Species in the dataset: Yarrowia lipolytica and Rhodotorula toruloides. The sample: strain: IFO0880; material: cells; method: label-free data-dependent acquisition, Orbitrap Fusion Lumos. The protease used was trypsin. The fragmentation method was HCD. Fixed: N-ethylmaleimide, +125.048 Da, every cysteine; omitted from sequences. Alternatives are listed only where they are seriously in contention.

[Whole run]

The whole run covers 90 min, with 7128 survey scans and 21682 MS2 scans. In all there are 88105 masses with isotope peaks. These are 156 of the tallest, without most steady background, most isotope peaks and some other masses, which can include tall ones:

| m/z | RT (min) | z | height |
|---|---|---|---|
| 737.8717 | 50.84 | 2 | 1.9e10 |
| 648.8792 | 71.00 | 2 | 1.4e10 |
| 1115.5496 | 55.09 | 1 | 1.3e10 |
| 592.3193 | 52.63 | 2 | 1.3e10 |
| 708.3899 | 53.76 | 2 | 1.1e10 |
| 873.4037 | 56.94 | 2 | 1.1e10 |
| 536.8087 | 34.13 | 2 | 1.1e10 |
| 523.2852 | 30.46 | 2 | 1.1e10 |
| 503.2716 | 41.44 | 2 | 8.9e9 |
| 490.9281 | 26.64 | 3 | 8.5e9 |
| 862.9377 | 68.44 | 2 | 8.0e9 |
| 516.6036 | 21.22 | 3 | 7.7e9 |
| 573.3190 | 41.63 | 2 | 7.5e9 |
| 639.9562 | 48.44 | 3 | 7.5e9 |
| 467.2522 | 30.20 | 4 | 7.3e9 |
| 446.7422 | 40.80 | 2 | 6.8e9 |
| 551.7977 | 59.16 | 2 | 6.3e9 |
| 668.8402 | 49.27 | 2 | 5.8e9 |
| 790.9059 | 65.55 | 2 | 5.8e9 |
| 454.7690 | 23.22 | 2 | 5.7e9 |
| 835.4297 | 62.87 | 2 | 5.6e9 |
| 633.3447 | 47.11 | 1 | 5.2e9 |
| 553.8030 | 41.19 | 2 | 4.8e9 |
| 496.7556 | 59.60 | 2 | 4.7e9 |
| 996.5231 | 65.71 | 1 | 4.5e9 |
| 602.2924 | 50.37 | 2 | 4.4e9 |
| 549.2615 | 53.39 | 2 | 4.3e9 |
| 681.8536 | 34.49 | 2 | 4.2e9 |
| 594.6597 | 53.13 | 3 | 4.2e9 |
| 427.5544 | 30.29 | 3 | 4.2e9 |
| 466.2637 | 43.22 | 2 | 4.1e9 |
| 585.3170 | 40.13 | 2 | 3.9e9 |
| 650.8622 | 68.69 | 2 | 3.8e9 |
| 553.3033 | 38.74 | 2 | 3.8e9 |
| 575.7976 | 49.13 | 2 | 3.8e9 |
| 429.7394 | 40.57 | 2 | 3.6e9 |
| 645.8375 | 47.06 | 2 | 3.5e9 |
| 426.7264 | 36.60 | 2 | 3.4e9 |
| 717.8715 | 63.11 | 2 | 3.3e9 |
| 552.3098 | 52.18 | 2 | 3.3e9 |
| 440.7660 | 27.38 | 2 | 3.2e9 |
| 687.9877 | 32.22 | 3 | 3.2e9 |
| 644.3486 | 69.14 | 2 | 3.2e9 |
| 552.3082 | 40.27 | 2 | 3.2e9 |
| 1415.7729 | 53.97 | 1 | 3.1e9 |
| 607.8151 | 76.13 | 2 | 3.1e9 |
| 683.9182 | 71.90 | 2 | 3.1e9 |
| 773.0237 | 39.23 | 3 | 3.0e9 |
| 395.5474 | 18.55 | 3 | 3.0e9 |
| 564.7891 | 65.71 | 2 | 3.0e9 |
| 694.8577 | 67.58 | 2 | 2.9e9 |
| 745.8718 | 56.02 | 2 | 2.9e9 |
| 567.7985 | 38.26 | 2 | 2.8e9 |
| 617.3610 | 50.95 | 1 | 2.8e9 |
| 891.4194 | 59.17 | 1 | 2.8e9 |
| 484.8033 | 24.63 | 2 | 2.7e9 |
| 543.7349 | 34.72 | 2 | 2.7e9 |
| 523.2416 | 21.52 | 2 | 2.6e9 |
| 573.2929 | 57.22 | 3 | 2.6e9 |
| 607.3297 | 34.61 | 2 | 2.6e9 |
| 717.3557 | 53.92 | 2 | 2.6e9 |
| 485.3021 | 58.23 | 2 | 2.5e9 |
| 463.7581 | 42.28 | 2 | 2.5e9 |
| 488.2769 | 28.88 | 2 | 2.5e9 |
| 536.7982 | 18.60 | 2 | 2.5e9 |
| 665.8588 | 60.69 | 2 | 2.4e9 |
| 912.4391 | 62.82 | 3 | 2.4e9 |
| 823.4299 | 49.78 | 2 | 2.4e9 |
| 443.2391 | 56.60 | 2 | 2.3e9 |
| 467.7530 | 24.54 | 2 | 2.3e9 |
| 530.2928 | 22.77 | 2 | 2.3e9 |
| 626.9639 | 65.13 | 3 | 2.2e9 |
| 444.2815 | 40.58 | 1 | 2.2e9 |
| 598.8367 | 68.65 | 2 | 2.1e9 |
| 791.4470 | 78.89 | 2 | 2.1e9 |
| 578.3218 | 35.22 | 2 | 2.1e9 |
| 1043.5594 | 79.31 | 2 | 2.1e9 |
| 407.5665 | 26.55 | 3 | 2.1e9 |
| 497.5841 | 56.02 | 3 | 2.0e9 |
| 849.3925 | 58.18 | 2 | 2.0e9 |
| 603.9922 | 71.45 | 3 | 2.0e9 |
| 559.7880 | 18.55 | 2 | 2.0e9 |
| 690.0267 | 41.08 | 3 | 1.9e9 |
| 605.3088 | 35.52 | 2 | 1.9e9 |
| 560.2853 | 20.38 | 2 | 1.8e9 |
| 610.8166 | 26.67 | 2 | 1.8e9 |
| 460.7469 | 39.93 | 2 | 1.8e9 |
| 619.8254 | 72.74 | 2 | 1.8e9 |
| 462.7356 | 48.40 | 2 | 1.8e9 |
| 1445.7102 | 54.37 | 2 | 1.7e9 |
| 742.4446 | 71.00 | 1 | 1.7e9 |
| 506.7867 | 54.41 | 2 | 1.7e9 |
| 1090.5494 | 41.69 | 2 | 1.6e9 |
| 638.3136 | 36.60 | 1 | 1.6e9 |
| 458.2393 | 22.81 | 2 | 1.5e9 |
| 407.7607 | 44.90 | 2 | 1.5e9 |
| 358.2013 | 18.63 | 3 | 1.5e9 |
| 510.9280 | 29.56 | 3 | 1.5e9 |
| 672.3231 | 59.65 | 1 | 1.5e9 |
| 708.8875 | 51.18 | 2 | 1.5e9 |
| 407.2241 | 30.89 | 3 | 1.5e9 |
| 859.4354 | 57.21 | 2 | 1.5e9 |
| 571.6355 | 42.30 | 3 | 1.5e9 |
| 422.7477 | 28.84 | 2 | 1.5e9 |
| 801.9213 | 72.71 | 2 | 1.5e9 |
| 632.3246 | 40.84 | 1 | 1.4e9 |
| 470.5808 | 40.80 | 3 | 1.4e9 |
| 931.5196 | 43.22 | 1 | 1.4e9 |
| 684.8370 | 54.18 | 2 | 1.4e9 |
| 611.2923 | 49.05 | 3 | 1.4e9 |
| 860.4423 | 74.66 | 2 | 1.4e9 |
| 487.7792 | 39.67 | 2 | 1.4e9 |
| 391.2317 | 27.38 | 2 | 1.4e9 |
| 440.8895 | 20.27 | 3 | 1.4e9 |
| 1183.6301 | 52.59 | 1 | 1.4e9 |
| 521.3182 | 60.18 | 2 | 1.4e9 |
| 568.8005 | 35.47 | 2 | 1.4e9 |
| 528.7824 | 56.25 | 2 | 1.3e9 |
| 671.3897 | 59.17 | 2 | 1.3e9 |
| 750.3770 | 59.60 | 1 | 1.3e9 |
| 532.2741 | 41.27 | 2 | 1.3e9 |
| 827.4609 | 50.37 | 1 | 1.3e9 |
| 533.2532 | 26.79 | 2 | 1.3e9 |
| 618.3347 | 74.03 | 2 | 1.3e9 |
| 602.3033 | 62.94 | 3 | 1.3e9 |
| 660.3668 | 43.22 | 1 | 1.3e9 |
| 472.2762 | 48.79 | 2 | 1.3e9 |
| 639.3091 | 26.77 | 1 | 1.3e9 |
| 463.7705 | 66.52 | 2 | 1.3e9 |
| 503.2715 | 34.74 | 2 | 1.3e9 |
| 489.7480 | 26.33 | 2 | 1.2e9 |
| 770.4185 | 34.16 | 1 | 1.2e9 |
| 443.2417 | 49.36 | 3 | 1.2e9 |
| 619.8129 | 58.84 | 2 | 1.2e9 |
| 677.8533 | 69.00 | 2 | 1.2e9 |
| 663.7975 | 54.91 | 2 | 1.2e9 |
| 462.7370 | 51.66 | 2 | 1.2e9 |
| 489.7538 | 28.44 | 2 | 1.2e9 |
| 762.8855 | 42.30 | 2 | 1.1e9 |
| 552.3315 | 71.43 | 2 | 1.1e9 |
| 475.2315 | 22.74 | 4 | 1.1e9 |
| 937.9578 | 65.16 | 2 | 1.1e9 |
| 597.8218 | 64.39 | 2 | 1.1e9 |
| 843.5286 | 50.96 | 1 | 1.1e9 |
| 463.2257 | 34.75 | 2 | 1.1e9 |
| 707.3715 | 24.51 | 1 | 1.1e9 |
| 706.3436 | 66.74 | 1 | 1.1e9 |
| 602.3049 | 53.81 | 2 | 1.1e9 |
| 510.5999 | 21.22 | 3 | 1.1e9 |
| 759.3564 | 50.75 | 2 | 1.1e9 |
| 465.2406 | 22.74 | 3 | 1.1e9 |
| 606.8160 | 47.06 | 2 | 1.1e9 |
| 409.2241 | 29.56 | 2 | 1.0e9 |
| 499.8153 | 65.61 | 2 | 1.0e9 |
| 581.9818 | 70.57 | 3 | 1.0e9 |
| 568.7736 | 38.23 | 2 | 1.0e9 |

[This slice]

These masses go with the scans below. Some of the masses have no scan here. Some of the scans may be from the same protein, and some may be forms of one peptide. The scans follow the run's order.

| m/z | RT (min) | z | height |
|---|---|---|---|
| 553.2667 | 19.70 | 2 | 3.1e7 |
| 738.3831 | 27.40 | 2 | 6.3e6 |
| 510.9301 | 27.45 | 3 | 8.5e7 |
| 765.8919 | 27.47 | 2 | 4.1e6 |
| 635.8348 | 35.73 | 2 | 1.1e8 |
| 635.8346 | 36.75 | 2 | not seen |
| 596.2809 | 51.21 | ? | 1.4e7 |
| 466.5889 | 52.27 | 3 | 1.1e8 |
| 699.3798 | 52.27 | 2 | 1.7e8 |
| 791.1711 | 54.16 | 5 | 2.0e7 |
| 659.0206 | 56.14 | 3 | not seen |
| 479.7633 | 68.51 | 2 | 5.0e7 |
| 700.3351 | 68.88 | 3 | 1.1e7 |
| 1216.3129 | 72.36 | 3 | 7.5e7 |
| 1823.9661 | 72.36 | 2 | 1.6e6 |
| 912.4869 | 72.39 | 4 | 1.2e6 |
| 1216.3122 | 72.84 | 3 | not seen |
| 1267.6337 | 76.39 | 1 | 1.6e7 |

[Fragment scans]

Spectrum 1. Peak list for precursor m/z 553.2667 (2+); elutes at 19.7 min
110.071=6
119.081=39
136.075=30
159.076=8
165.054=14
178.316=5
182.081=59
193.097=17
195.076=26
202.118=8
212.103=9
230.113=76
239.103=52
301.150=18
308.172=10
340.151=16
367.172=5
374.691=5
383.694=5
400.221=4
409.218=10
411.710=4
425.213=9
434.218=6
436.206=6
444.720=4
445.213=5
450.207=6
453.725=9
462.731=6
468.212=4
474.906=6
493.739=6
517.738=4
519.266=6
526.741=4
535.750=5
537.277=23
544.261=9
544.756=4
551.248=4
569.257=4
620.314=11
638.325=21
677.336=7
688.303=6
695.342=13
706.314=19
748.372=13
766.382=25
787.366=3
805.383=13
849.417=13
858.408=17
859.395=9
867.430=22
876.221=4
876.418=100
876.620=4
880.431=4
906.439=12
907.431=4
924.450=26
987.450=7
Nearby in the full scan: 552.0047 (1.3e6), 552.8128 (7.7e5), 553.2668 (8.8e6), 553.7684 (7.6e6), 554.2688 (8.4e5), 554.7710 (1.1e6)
Assignment: TQAVHTQTGY
Posterior probability: 99%
Matched peaks: 110.071 immonium H, 136.075 immonium Y, 159.076 int TG, 182.081 y1, 202.118 a2, 212.103 b2-H2O, 230.113 b2, 239.103 y2, 301.150 b3, 308.172 int AVH, 340.151 y3, 367.172 int HTQ, 374.691 b7-H2O++, 383.694 b7++, 400.221 b4, 409.218 int AVHT, 425.213 b8-H2O++, 434.218 b8++, 453.725 b9-H2O++, 462.731 b9++, 468.212 y4, 493.739 y9-H2O++, 519.266 b5-H2O, 537.277 b5, 544.261 parent-H2O++, 544.756 parent-NH3++, 551.248 y5-H2O, 569.257 y5, 620.314 b6-H2O, 638.325 b6, 688.303 y6-H2O, 706.314 y6, 748.372 b7-H2O, 766.382 b7, 787.366 y7-H2O, 805.383 y7, 849.417 b8-H2O, 858.408 y8-H2O, 859.395 y8-NH3, 867.430 b8, 876.418 y8, 906.439 b9-H2O, 907.431 b9-NH3, 924.450 b9, 987.450 y9-NH3

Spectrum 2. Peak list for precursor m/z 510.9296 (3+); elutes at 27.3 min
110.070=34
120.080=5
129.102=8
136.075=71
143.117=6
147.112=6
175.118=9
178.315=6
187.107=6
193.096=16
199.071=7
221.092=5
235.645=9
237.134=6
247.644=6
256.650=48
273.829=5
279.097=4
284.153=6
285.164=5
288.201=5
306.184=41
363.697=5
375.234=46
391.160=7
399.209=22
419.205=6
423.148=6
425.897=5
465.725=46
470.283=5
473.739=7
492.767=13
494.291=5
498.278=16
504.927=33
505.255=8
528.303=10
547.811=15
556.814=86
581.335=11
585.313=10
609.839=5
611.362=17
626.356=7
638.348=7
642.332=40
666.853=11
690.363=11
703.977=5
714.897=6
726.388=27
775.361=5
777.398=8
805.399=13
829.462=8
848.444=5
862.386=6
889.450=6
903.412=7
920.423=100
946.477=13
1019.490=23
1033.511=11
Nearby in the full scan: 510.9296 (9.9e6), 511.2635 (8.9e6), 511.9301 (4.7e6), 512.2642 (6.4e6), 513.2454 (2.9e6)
Assignment: RQNVSGYDVHSLR
Posterior probability: 99%
Matched peaks: 110.070 immonium H, 136.075 immonium Y, 175.118 y1, 187.107 int VS, 193.096 int GY-CO, 221.092 int GY, 237.134 int VH, 247.644 y4-H2O++, 256.650 y4++, 279.097 int YD, 284.153 b5-H2O++, 285.164 b2, 288.201 y2, 306.184 y5++, 363.697 y6++, 375.234 y3, 399.209 b3, 423.148 int SGYD, 470.283 a4, 473.739 y8++, 498.278 b4, 504.927 parent-H2O+++, 505.255 parent-NH3+++, 585.313 b5, 611.362 y5, 642.332 b6, 726.388 y6, 777.398 a7, 805.399 b7, 889.450 y7, 920.423 b8, 946.477 y8, 1019.490 b9, 1033.511 y9

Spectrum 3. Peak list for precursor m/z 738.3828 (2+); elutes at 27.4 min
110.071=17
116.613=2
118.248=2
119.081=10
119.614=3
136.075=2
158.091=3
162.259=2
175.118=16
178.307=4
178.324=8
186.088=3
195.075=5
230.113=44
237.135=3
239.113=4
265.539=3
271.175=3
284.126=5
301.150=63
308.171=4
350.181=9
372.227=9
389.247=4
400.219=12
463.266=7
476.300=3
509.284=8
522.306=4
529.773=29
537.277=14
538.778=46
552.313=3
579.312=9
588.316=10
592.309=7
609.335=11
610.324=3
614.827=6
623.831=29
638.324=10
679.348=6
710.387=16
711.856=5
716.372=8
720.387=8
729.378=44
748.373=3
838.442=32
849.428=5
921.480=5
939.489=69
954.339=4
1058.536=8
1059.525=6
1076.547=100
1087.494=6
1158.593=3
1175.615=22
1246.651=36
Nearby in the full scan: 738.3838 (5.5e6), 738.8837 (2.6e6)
Against scan 1, this peptide measures about 370.23 Da heavier. The peaks in common include that scan's b2, b3, b4, b5 and b6. Shifted by that mass: scan 1's y1 to 552.313 (y4 here), y2 to 609.335 (y5 here), y3 to 710.387 (y6 here), y4 to 838.442 (y7 here), y5 to 939.489 (y8 here).
Assignment: TQAVHTQTGYTLR
Posterior probability: 99%
Matched peaks: 110.071 immonium H, 136.075 immonium Y, 158.091 y1-NH3, 175.118 y1, 230.113 b2, 237.135 int VH, 239.113 int HT, 271.175 y2-NH3, 284.126 b3-NH3, 301.150 b3, 308.171 int AVH, 372.227 y3-NH3, 389.247 y3, 400.219 b4, 509.284 a5, 529.773 y9-H2O++, 537.277 b5, 538.778 y9++, 552.313 y4, 579.312 y10-H2O++, 588.316 y10++, 592.309 y5-NH3, 609.335 y5, 614.827 y11-H2O++, 623.831 y11++, 638.324 b6, 679.348 y12-NH3++, 710.387 y6, 729.378 parent-H2O++, 748.373 b7-H2O, 838.442 y7, 849.428 b8-H2O, 921.480 y8-H2O, 939.489 y8, 1058.536 y9-H2O, 1059.525 y9-NH3, 1076.547 y9, 1158.593 y10-NH3, 1175.615 y10, 1246.651 y11

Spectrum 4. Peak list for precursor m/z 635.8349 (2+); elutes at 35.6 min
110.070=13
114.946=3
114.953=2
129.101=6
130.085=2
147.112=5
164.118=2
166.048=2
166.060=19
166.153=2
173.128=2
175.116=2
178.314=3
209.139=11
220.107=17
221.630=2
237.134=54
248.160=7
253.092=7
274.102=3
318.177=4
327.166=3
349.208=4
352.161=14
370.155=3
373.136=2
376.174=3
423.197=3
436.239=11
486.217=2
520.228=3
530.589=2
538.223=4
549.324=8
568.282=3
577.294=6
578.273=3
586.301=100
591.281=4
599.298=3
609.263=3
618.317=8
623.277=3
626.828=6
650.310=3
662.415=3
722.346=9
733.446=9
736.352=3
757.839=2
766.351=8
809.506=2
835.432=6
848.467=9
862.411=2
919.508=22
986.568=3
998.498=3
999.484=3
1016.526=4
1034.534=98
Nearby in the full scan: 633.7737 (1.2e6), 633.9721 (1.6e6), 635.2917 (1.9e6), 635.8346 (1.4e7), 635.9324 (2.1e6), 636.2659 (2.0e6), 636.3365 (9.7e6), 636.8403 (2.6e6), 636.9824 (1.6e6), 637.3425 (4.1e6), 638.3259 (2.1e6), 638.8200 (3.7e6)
Assignment: VHDADALLSTTK
Posterior probability: 99%
Matched peaks: 110.070 immonium H, 129.101 y1-H2O, 130.085 y1-NH3, 147.112 y1, 209.139 a2, 237.134 b2, 248.160 y2, 253.092 int HD, 349.208 y3, 352.161 b3, 373.136 int DADA, 423.197 b4, 436.239 y4, 538.223 b5, 549.324 y5, 577.294 y11-H2O++, 586.301 y11++, 609.263 b6, 626.828 parent-H2O++, 662.415 y6, 722.346 b7, 733.446 y7, 835.432 b8, 848.467 y8, 919.508 y9, 1016.526 y10-H2O, 1034.534 y10

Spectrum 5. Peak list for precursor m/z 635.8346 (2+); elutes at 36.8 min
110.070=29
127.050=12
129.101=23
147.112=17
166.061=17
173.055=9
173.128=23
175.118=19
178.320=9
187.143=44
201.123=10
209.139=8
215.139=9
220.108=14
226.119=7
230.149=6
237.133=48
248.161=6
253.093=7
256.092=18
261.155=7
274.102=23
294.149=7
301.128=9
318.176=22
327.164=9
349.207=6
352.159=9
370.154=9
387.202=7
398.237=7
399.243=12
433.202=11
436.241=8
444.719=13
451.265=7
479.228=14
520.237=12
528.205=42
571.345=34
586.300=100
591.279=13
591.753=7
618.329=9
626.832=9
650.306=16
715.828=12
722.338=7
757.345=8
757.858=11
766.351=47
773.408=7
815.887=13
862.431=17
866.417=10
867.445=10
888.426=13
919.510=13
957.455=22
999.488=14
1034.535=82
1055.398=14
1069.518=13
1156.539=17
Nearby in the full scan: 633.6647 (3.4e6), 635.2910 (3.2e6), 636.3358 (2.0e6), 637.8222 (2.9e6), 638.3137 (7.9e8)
The same precursor as scan 4. The peaks in common include scan 4's b7, y1, y2, y3, y4, y9, y10 and y11++.
Assignment: VHDADALLSTTK
Posterior probability: 99%
Matched peaks: 110.070 immonium H, 129.101 y1-H2O, 147.112 y1, 209.139 a2, 230.149 y2-H2O, 237.133 b2, 248.161 y2, 349.207 y3, 352.159 b3, 436.241 y4, 586.300 y11++, 626.832 parent-H2O++, 722.338 b7, 919.510 y9, 1034.535 y10

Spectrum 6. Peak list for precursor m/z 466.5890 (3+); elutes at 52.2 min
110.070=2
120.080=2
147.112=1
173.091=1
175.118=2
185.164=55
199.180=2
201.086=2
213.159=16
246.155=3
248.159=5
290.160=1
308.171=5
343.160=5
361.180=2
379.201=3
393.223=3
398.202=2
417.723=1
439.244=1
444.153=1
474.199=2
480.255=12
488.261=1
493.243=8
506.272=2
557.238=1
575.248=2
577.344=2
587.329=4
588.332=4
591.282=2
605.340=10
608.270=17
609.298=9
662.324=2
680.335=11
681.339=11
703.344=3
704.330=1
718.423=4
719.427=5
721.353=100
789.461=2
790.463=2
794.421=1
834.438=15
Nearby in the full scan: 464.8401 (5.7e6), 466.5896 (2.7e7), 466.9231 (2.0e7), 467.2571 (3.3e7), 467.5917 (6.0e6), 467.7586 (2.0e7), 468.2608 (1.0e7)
Assignment: GIHPTVIAESFAR
Posterior probability: 99%
Matched peaks: 110.070 immonium H, 120.080 immonium F, 175.118 y1, 246.155 y2, 290.160 b3-H2O, 308.171 b3, 393.223 y3, 480.255 y4, 488.261 b5-H2O, 506.272 b5, 577.344 a6, 587.329 b6-H2O, 591.282 y5-H2O, 605.340 b6, 609.298 y5, 662.324 y6-H2O, 680.335 y6, 718.423 b7, 789.461 b8

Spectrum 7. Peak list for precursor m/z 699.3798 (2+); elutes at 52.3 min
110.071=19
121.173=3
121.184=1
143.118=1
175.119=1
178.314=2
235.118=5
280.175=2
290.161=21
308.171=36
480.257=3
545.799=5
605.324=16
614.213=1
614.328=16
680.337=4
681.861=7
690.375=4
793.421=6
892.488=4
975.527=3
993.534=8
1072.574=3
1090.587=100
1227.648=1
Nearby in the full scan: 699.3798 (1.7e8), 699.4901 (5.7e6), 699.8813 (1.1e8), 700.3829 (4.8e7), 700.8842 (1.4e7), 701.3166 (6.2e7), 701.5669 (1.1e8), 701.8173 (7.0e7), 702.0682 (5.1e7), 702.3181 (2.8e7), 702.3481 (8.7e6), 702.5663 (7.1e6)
The same neutral mass as scan 6, at another charge and at about the same time. The peaks in common include that scan's b3, y1, y4 and y6.
Assignment: GIHPTVIAESFAR
Posterior probability: 99%
Matched peaks: 110.071 immonium H, 143.118 a2, 175.119 y1, 235.118 int HP, 280.175 a3, 290.161 b3-H2O, 308.171 b3, 480.257 y4, 545.799 y10++, 605.324 y11-H2O++, 614.328 y11++, 680.337 y6, 690.375 parent-H2O++, 793.421 y7, 892.488 y8, 975.527 y9-H2O, 993.534 y9, 1072.574 y10-H2O, 1090.587 y10, 1227.648 y11

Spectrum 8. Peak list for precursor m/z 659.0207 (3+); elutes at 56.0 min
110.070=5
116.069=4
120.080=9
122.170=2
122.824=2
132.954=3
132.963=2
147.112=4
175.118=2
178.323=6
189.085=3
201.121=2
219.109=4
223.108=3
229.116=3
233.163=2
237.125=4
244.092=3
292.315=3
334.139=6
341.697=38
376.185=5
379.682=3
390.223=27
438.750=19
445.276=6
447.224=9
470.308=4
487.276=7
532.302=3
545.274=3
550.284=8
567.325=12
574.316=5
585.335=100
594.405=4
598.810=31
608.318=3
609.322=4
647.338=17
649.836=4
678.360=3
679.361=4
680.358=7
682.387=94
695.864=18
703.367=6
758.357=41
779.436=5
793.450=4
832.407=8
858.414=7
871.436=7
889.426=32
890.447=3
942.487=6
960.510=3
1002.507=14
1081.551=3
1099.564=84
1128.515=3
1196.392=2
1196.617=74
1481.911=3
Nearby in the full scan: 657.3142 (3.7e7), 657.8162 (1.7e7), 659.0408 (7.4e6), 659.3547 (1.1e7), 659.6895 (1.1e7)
Assignment: RLLSDPPPPLGEEEQGLK
Posterior probability: 99%
Matched peaks: 147.112 y1, 201.121 int LS, 341.697 b6++, 390.223 b7++, 438.750 b8++, 445.276 y4, 470.308 b4, 487.276 b9++, 550.284 y10++, 567.325 b5-H2O, 574.316 y5, 585.335 b5, 598.810 y11++, 647.338 y12++, 682.387 b6, 695.864 y13++, 703.367 y6, 779.436 b7, 832.407 y7, 889.426 y8, 1002.507 y9, 1081.551 y10-H2O, 1099.564 y10, 1196.617 y11

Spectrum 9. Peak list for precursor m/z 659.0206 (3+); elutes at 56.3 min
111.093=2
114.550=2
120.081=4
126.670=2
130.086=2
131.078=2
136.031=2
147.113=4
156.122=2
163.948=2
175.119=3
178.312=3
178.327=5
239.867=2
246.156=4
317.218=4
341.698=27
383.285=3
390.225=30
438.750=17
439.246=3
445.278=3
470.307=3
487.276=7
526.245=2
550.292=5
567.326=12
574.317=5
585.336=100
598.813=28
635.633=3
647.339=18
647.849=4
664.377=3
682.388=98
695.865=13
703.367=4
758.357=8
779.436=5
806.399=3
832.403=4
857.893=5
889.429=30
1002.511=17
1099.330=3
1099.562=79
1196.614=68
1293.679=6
The same precursor as scan 8 and at about the same time. The peaks in common include scan 8's y8, y9, y10, y10++, y11, y11++, y12++ and y13++.
Assignment: RLLSDPPPPLGEEEQGLK
Posterior probability: 99%
Matched peaks: 130.086 y1-NH3, 147.113 y1, 317.218 y3, 341.698 b6++, 390.225 b7++, 438.750 b8++, 445.278 y4, 470.307 b4, 487.276 b9++, 550.292 y10++, 567.326 b5-H2O, 574.317 y5, 585.336 b5, 598.813 y11++, 647.339 y12++, 664.377 b6-H2O, 682.388 b6, 695.865 y13++, 703.367 y6, 779.436 b7, 832.403 y7, 889.429 y8, 1002.511 y9, 1099.562 y10, 1196.614 y11, 1293.679 y12

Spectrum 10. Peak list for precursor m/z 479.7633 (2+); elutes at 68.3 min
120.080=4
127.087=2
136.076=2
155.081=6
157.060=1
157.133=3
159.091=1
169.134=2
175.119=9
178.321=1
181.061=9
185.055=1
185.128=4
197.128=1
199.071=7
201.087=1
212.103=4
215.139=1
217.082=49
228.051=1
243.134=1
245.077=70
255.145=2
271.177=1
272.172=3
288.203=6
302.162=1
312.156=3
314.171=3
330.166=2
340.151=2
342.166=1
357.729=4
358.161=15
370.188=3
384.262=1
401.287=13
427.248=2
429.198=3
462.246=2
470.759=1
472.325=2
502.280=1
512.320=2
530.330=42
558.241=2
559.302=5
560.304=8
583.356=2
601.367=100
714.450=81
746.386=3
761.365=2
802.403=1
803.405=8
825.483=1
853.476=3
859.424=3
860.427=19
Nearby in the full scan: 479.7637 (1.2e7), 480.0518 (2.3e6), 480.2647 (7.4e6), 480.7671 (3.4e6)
Assignment: DELAELLR
Posterior probability: 95%
Matched peaks: 157.133 int LA-CO, 175.119 y1, 185.128 int LA, 201.087 int AE, 215.139 int EL-CO, 217.082 a2, 243.134 int EL, 245.077 b2, 271.177 y2-NH3, 288.203 y2, 314.171 int ELA, 330.166 a3, 340.151 b3-H2O, 357.729 y6++, 358.161 b3, 384.262 y3-NH3, 401.287 y3, 429.198 b4, 470.759 parent-H2O++, 512.320 y4-H2O, 530.330 y4, 558.241 b5, 583.356 y5-H2O, 601.367 y5, 714.450 y6, 825.483 y7-H2O

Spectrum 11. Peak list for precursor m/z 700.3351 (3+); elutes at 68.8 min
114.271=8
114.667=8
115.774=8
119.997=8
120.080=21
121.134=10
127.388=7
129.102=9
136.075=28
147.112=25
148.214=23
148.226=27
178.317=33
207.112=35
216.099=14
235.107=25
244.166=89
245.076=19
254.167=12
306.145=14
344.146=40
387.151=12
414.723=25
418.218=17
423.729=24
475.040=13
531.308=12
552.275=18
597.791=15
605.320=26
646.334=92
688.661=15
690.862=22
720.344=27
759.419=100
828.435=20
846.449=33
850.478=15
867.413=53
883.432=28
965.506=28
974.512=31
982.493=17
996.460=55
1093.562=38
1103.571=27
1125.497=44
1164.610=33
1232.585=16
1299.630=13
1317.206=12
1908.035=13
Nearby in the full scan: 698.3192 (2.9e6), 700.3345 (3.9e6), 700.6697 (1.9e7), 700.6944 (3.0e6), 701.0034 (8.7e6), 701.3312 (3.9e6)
Assignment: RFNLDLSQEEFDSELEK
Posterior probability: 99%
Matched peaks: 120.080 immonium F, 129.102 y1-H2O, 147.112 y1, 216.099 int SQ, 387.151 int QEE, 414.723 b7-H2O++, 418.218 b3, 423.729 b7++, 531.308 b4, 552.275 b9++, 605.320 y5, 646.334 b5, 720.344 y6, 759.419 b6, 828.435 b7-H2O, 846.449 b7, 867.413 y7, 974.512 b8, 996.460 y8, 1125.497 y9, 1232.585 b10

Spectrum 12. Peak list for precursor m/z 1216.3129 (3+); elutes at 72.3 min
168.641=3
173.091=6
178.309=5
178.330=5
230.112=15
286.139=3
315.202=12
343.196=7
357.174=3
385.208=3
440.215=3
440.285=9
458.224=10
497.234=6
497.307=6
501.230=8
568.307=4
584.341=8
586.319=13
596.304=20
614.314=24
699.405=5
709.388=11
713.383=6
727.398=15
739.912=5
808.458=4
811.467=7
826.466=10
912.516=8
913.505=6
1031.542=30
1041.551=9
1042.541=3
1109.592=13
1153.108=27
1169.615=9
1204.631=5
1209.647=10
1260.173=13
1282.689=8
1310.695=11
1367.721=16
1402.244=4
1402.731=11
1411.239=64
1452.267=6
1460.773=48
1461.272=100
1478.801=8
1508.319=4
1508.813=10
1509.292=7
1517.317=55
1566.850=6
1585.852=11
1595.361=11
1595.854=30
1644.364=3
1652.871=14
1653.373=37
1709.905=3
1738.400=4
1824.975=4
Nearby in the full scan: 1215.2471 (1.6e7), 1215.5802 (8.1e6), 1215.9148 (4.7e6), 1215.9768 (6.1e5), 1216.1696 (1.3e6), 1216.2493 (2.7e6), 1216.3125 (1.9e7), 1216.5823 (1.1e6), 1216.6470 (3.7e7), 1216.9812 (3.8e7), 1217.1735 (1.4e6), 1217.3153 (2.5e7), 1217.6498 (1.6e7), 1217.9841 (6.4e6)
Assignment: TAGIDGVIVSNTTISRPPSAGSSPVLQETGGLSGPPVK
Posterior probability: 99%
Matched peaks: 173.091 b2, 230.112 b3, 286.139 int GID, 315.202 a4, 343.196 b4, 357.174 int AGID, 385.208 int IDGV, 440.215 b5-H2O, 440.285 y4, 458.224 b5, 497.234 b6-H2O, 497.307 y5, 584.341 y6, 586.319 a7, 596.304 b7-H2O, 614.314 b7, 699.405 a8, 709.388 b8-H2O, 727.398 b8, 739.912 y15++, 808.458 b9-H2O, 811.467 y9, 826.466 b9, 912.516 y10, 913.505 b10, 1031.542 y22++, 1041.551 y11, 1109.592 y23++, 1153.108 y24++, 1169.615 y12, 1209.647 y25++, 1260.173 y26++, 1282.689 y13, 1310.695 y27++, 1367.721 y28++, 1402.244 y29-H2O++, 1402.731 y29-NH3++, 1411.239 y29++, 1452.267 y30-NH3++, 1460.773 y30++, 1461.272 y30++ iso1, 1478.801 y15, 1508.319 y31-H2O++, 1508.813 y31-NH3++, 1517.317 y31++, 1566.850 y32++, 1585.852 b16, 1595.361 y33++, 1595.854 y33++ iso1, 1652.871 y17, 1709.905 y18

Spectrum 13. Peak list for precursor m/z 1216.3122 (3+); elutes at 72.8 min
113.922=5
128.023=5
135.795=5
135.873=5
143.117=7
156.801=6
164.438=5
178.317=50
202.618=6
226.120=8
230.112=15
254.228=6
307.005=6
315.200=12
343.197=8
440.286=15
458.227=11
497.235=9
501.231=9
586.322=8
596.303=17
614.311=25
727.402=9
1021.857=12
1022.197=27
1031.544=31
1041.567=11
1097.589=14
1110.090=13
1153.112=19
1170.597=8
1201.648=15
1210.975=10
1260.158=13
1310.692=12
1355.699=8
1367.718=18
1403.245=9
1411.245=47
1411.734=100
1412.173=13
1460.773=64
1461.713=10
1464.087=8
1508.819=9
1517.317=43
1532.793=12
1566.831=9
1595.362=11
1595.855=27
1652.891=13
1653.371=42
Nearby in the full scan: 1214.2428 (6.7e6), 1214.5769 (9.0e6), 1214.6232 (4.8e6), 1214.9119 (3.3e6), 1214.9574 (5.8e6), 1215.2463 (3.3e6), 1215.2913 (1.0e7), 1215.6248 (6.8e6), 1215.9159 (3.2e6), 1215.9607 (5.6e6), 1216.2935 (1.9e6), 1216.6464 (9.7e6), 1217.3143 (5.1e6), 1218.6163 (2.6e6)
Same precursor as scan 12. Shared peaks include scan 12's y26++, y27++, y28++, y29++, y30++, y31++, y32++ and y33++.
Assignment: TAGIDGVIVSNTTISRPPSAGSSPVLQETGGLSGPPVK
Posterior probability: 90%
Matched peaks: 230.112 b3, 315.200 a4, 343.197 b4, 440.286 y4, 458.227 b5, 497.235 b6-H2O, 586.322 a7, 596.303 b7-H2O, 614.311 b7, 727.402 b8, 1031.544 y22++, 1041.567 y11, 1153.112 y24++, 1260.158 y26++, 1310.692 y27++, 1367.718 y28++, 1411.245 y29++, 1411.734 b15-H2O, 1460.773 y30++, 1508.819 y31-NH3++, 1517.317 y31++, 1566.831 y32++, 1595.362 y33++, 1595.855 y33++ iso1, 1652.891 y17

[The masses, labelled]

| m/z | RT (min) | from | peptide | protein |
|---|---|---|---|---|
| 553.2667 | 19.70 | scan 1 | TQAVHTQTGY | Uncharacterized protein (A0A0K3CGD8) |
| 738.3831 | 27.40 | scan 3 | TQAVHTQTGYTLR | Uncharacterized protein (A0A0K3CGD8) |
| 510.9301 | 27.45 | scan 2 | RQNVSGYDVHSLR | BY PROTMAP: gi|472583872|gb|EMS21488.1| MFS phosphate transporter [Rhodosporidium toruloides NP11] gi|647403642|emb|CDR49731.1| RHTO0S31e00342g1_1 [Rhodosporidium toruloides] (A0A0K3CR36) |
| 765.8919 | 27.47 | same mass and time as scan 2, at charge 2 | RQNVSGYDVHSLR | BY PROTMAP: gi|472583872|gb|EMS21488.1| MFS phosphate transporter [Rhodosporidium toruloides NP11] gi|647403642|emb|CDR49731.1| RHTO0S31e00342g1_1 [Rhodosporidium toruloides] (A0A0K3CR36) |
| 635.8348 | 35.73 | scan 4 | VHDADALLSTTK | BY PROTMAP: gi|472583872|gb|EMS21488.1| MFS phosphate transporter [Rhodosporidium toruloides NP11] gi|647403642|emb|CDR49731.1| RHTO0S31e00342g1_1 [Rhodosporidium toruloides] (A0A0K3CR36) |
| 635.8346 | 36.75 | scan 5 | VHDADALLSTTK | BY PROTMAP: gi|472583872|gb|EMS21488.1| MFS phosphate transporter [Rhodosporidium toruloides NP11] gi|647403642|emb|CDR49731.1| RHTO0S31e00342g1_1 [Rhodosporidium toruloides] (A0A0K3CR36) |
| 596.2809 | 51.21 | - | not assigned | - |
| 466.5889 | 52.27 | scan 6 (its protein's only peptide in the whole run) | GIHPTVIAESFAR | T-complex protein 1 subunit delta (A0A0K3CG38) (rests on one peptide) |
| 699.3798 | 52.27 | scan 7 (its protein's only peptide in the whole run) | GIHPTVIAESFAR | T-complex protein 1 subunit delta (A0A0K3CG38) (rests on one peptide) |
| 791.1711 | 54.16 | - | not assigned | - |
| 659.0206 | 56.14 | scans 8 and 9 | RLLSDPPPPLGEEEQGLK | Uncharacterized protein (A0A0K3CGD8) |
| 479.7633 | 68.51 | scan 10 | DELAELLR | Dihydroorotate dehydrogenase (quinone), mitochondrial (A0A0K3C4I5) |
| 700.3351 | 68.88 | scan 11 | RFNLDLSQEEFDSELEK | Uncharacterized protein (A0A0K3CGD8) |
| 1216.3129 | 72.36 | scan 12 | TAGIDGVIVSNTTISRPPSAGSSPVLQETGGLSGPPVK | Dihydroorotate dehydrogenase (quinone), mitochondrial (A0A0K3C4I5) |
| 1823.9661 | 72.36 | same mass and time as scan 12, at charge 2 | TAGIDGVIVSNTTISRPPSAGSSPVLQETGGLSGPPVK | Dihydroorotate dehydrogenase (quinone), mitochondrial (A0A0K3C4I5) |
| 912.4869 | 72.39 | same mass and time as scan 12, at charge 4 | TAGIDGVIVSNTTISRPPSAGSSPVLQETGGLSGPPVK | Dihydroorotate dehydrogenase (quinone), mitochondrial (A0A0K3C4I5) |
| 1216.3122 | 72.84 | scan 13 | TAGIDGVIVSNTTISRPPSAGSSPVLQETGGLSGPPVK | Dihydroorotate dehydrogenase (quinone), mitochondrial (A0A0K3C4I5) |
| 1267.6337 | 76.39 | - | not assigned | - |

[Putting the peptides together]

- Scans 1, 3, 8, 9 and 11: 4 peptides of Uncharacterized protein (FGENESH: predicted gene_6.373, A0A0K3CGD8). These scans cover residues 45-74 and 385-402 of its 403 residues.
- Scans 2, 4 and 5: 2 peptides of BY PROTMAP: gi|472583872|gb|EMS21488.1| MFS phosphate transporter [Rhodosporidium toruloides NP11] gi|647403642|emb|CDR49731.1| RHTO0S31e00342g1_1 [Rhodosporidium toruloides] (FGENESH: predicted gene_16.54, A0A0K3CR36). These scans cover residues 314-325 and 327-339 of its 668 residues.
- Scans 10, 12 and 13: 2 peptides of Dihydroorotate dehydrogenase (quinone), mitochondrial (FGENESH: predicted gene_1.395, A0A0K3C4I5). These scans cover residues 407-444 and 506-513 of its 709 residues.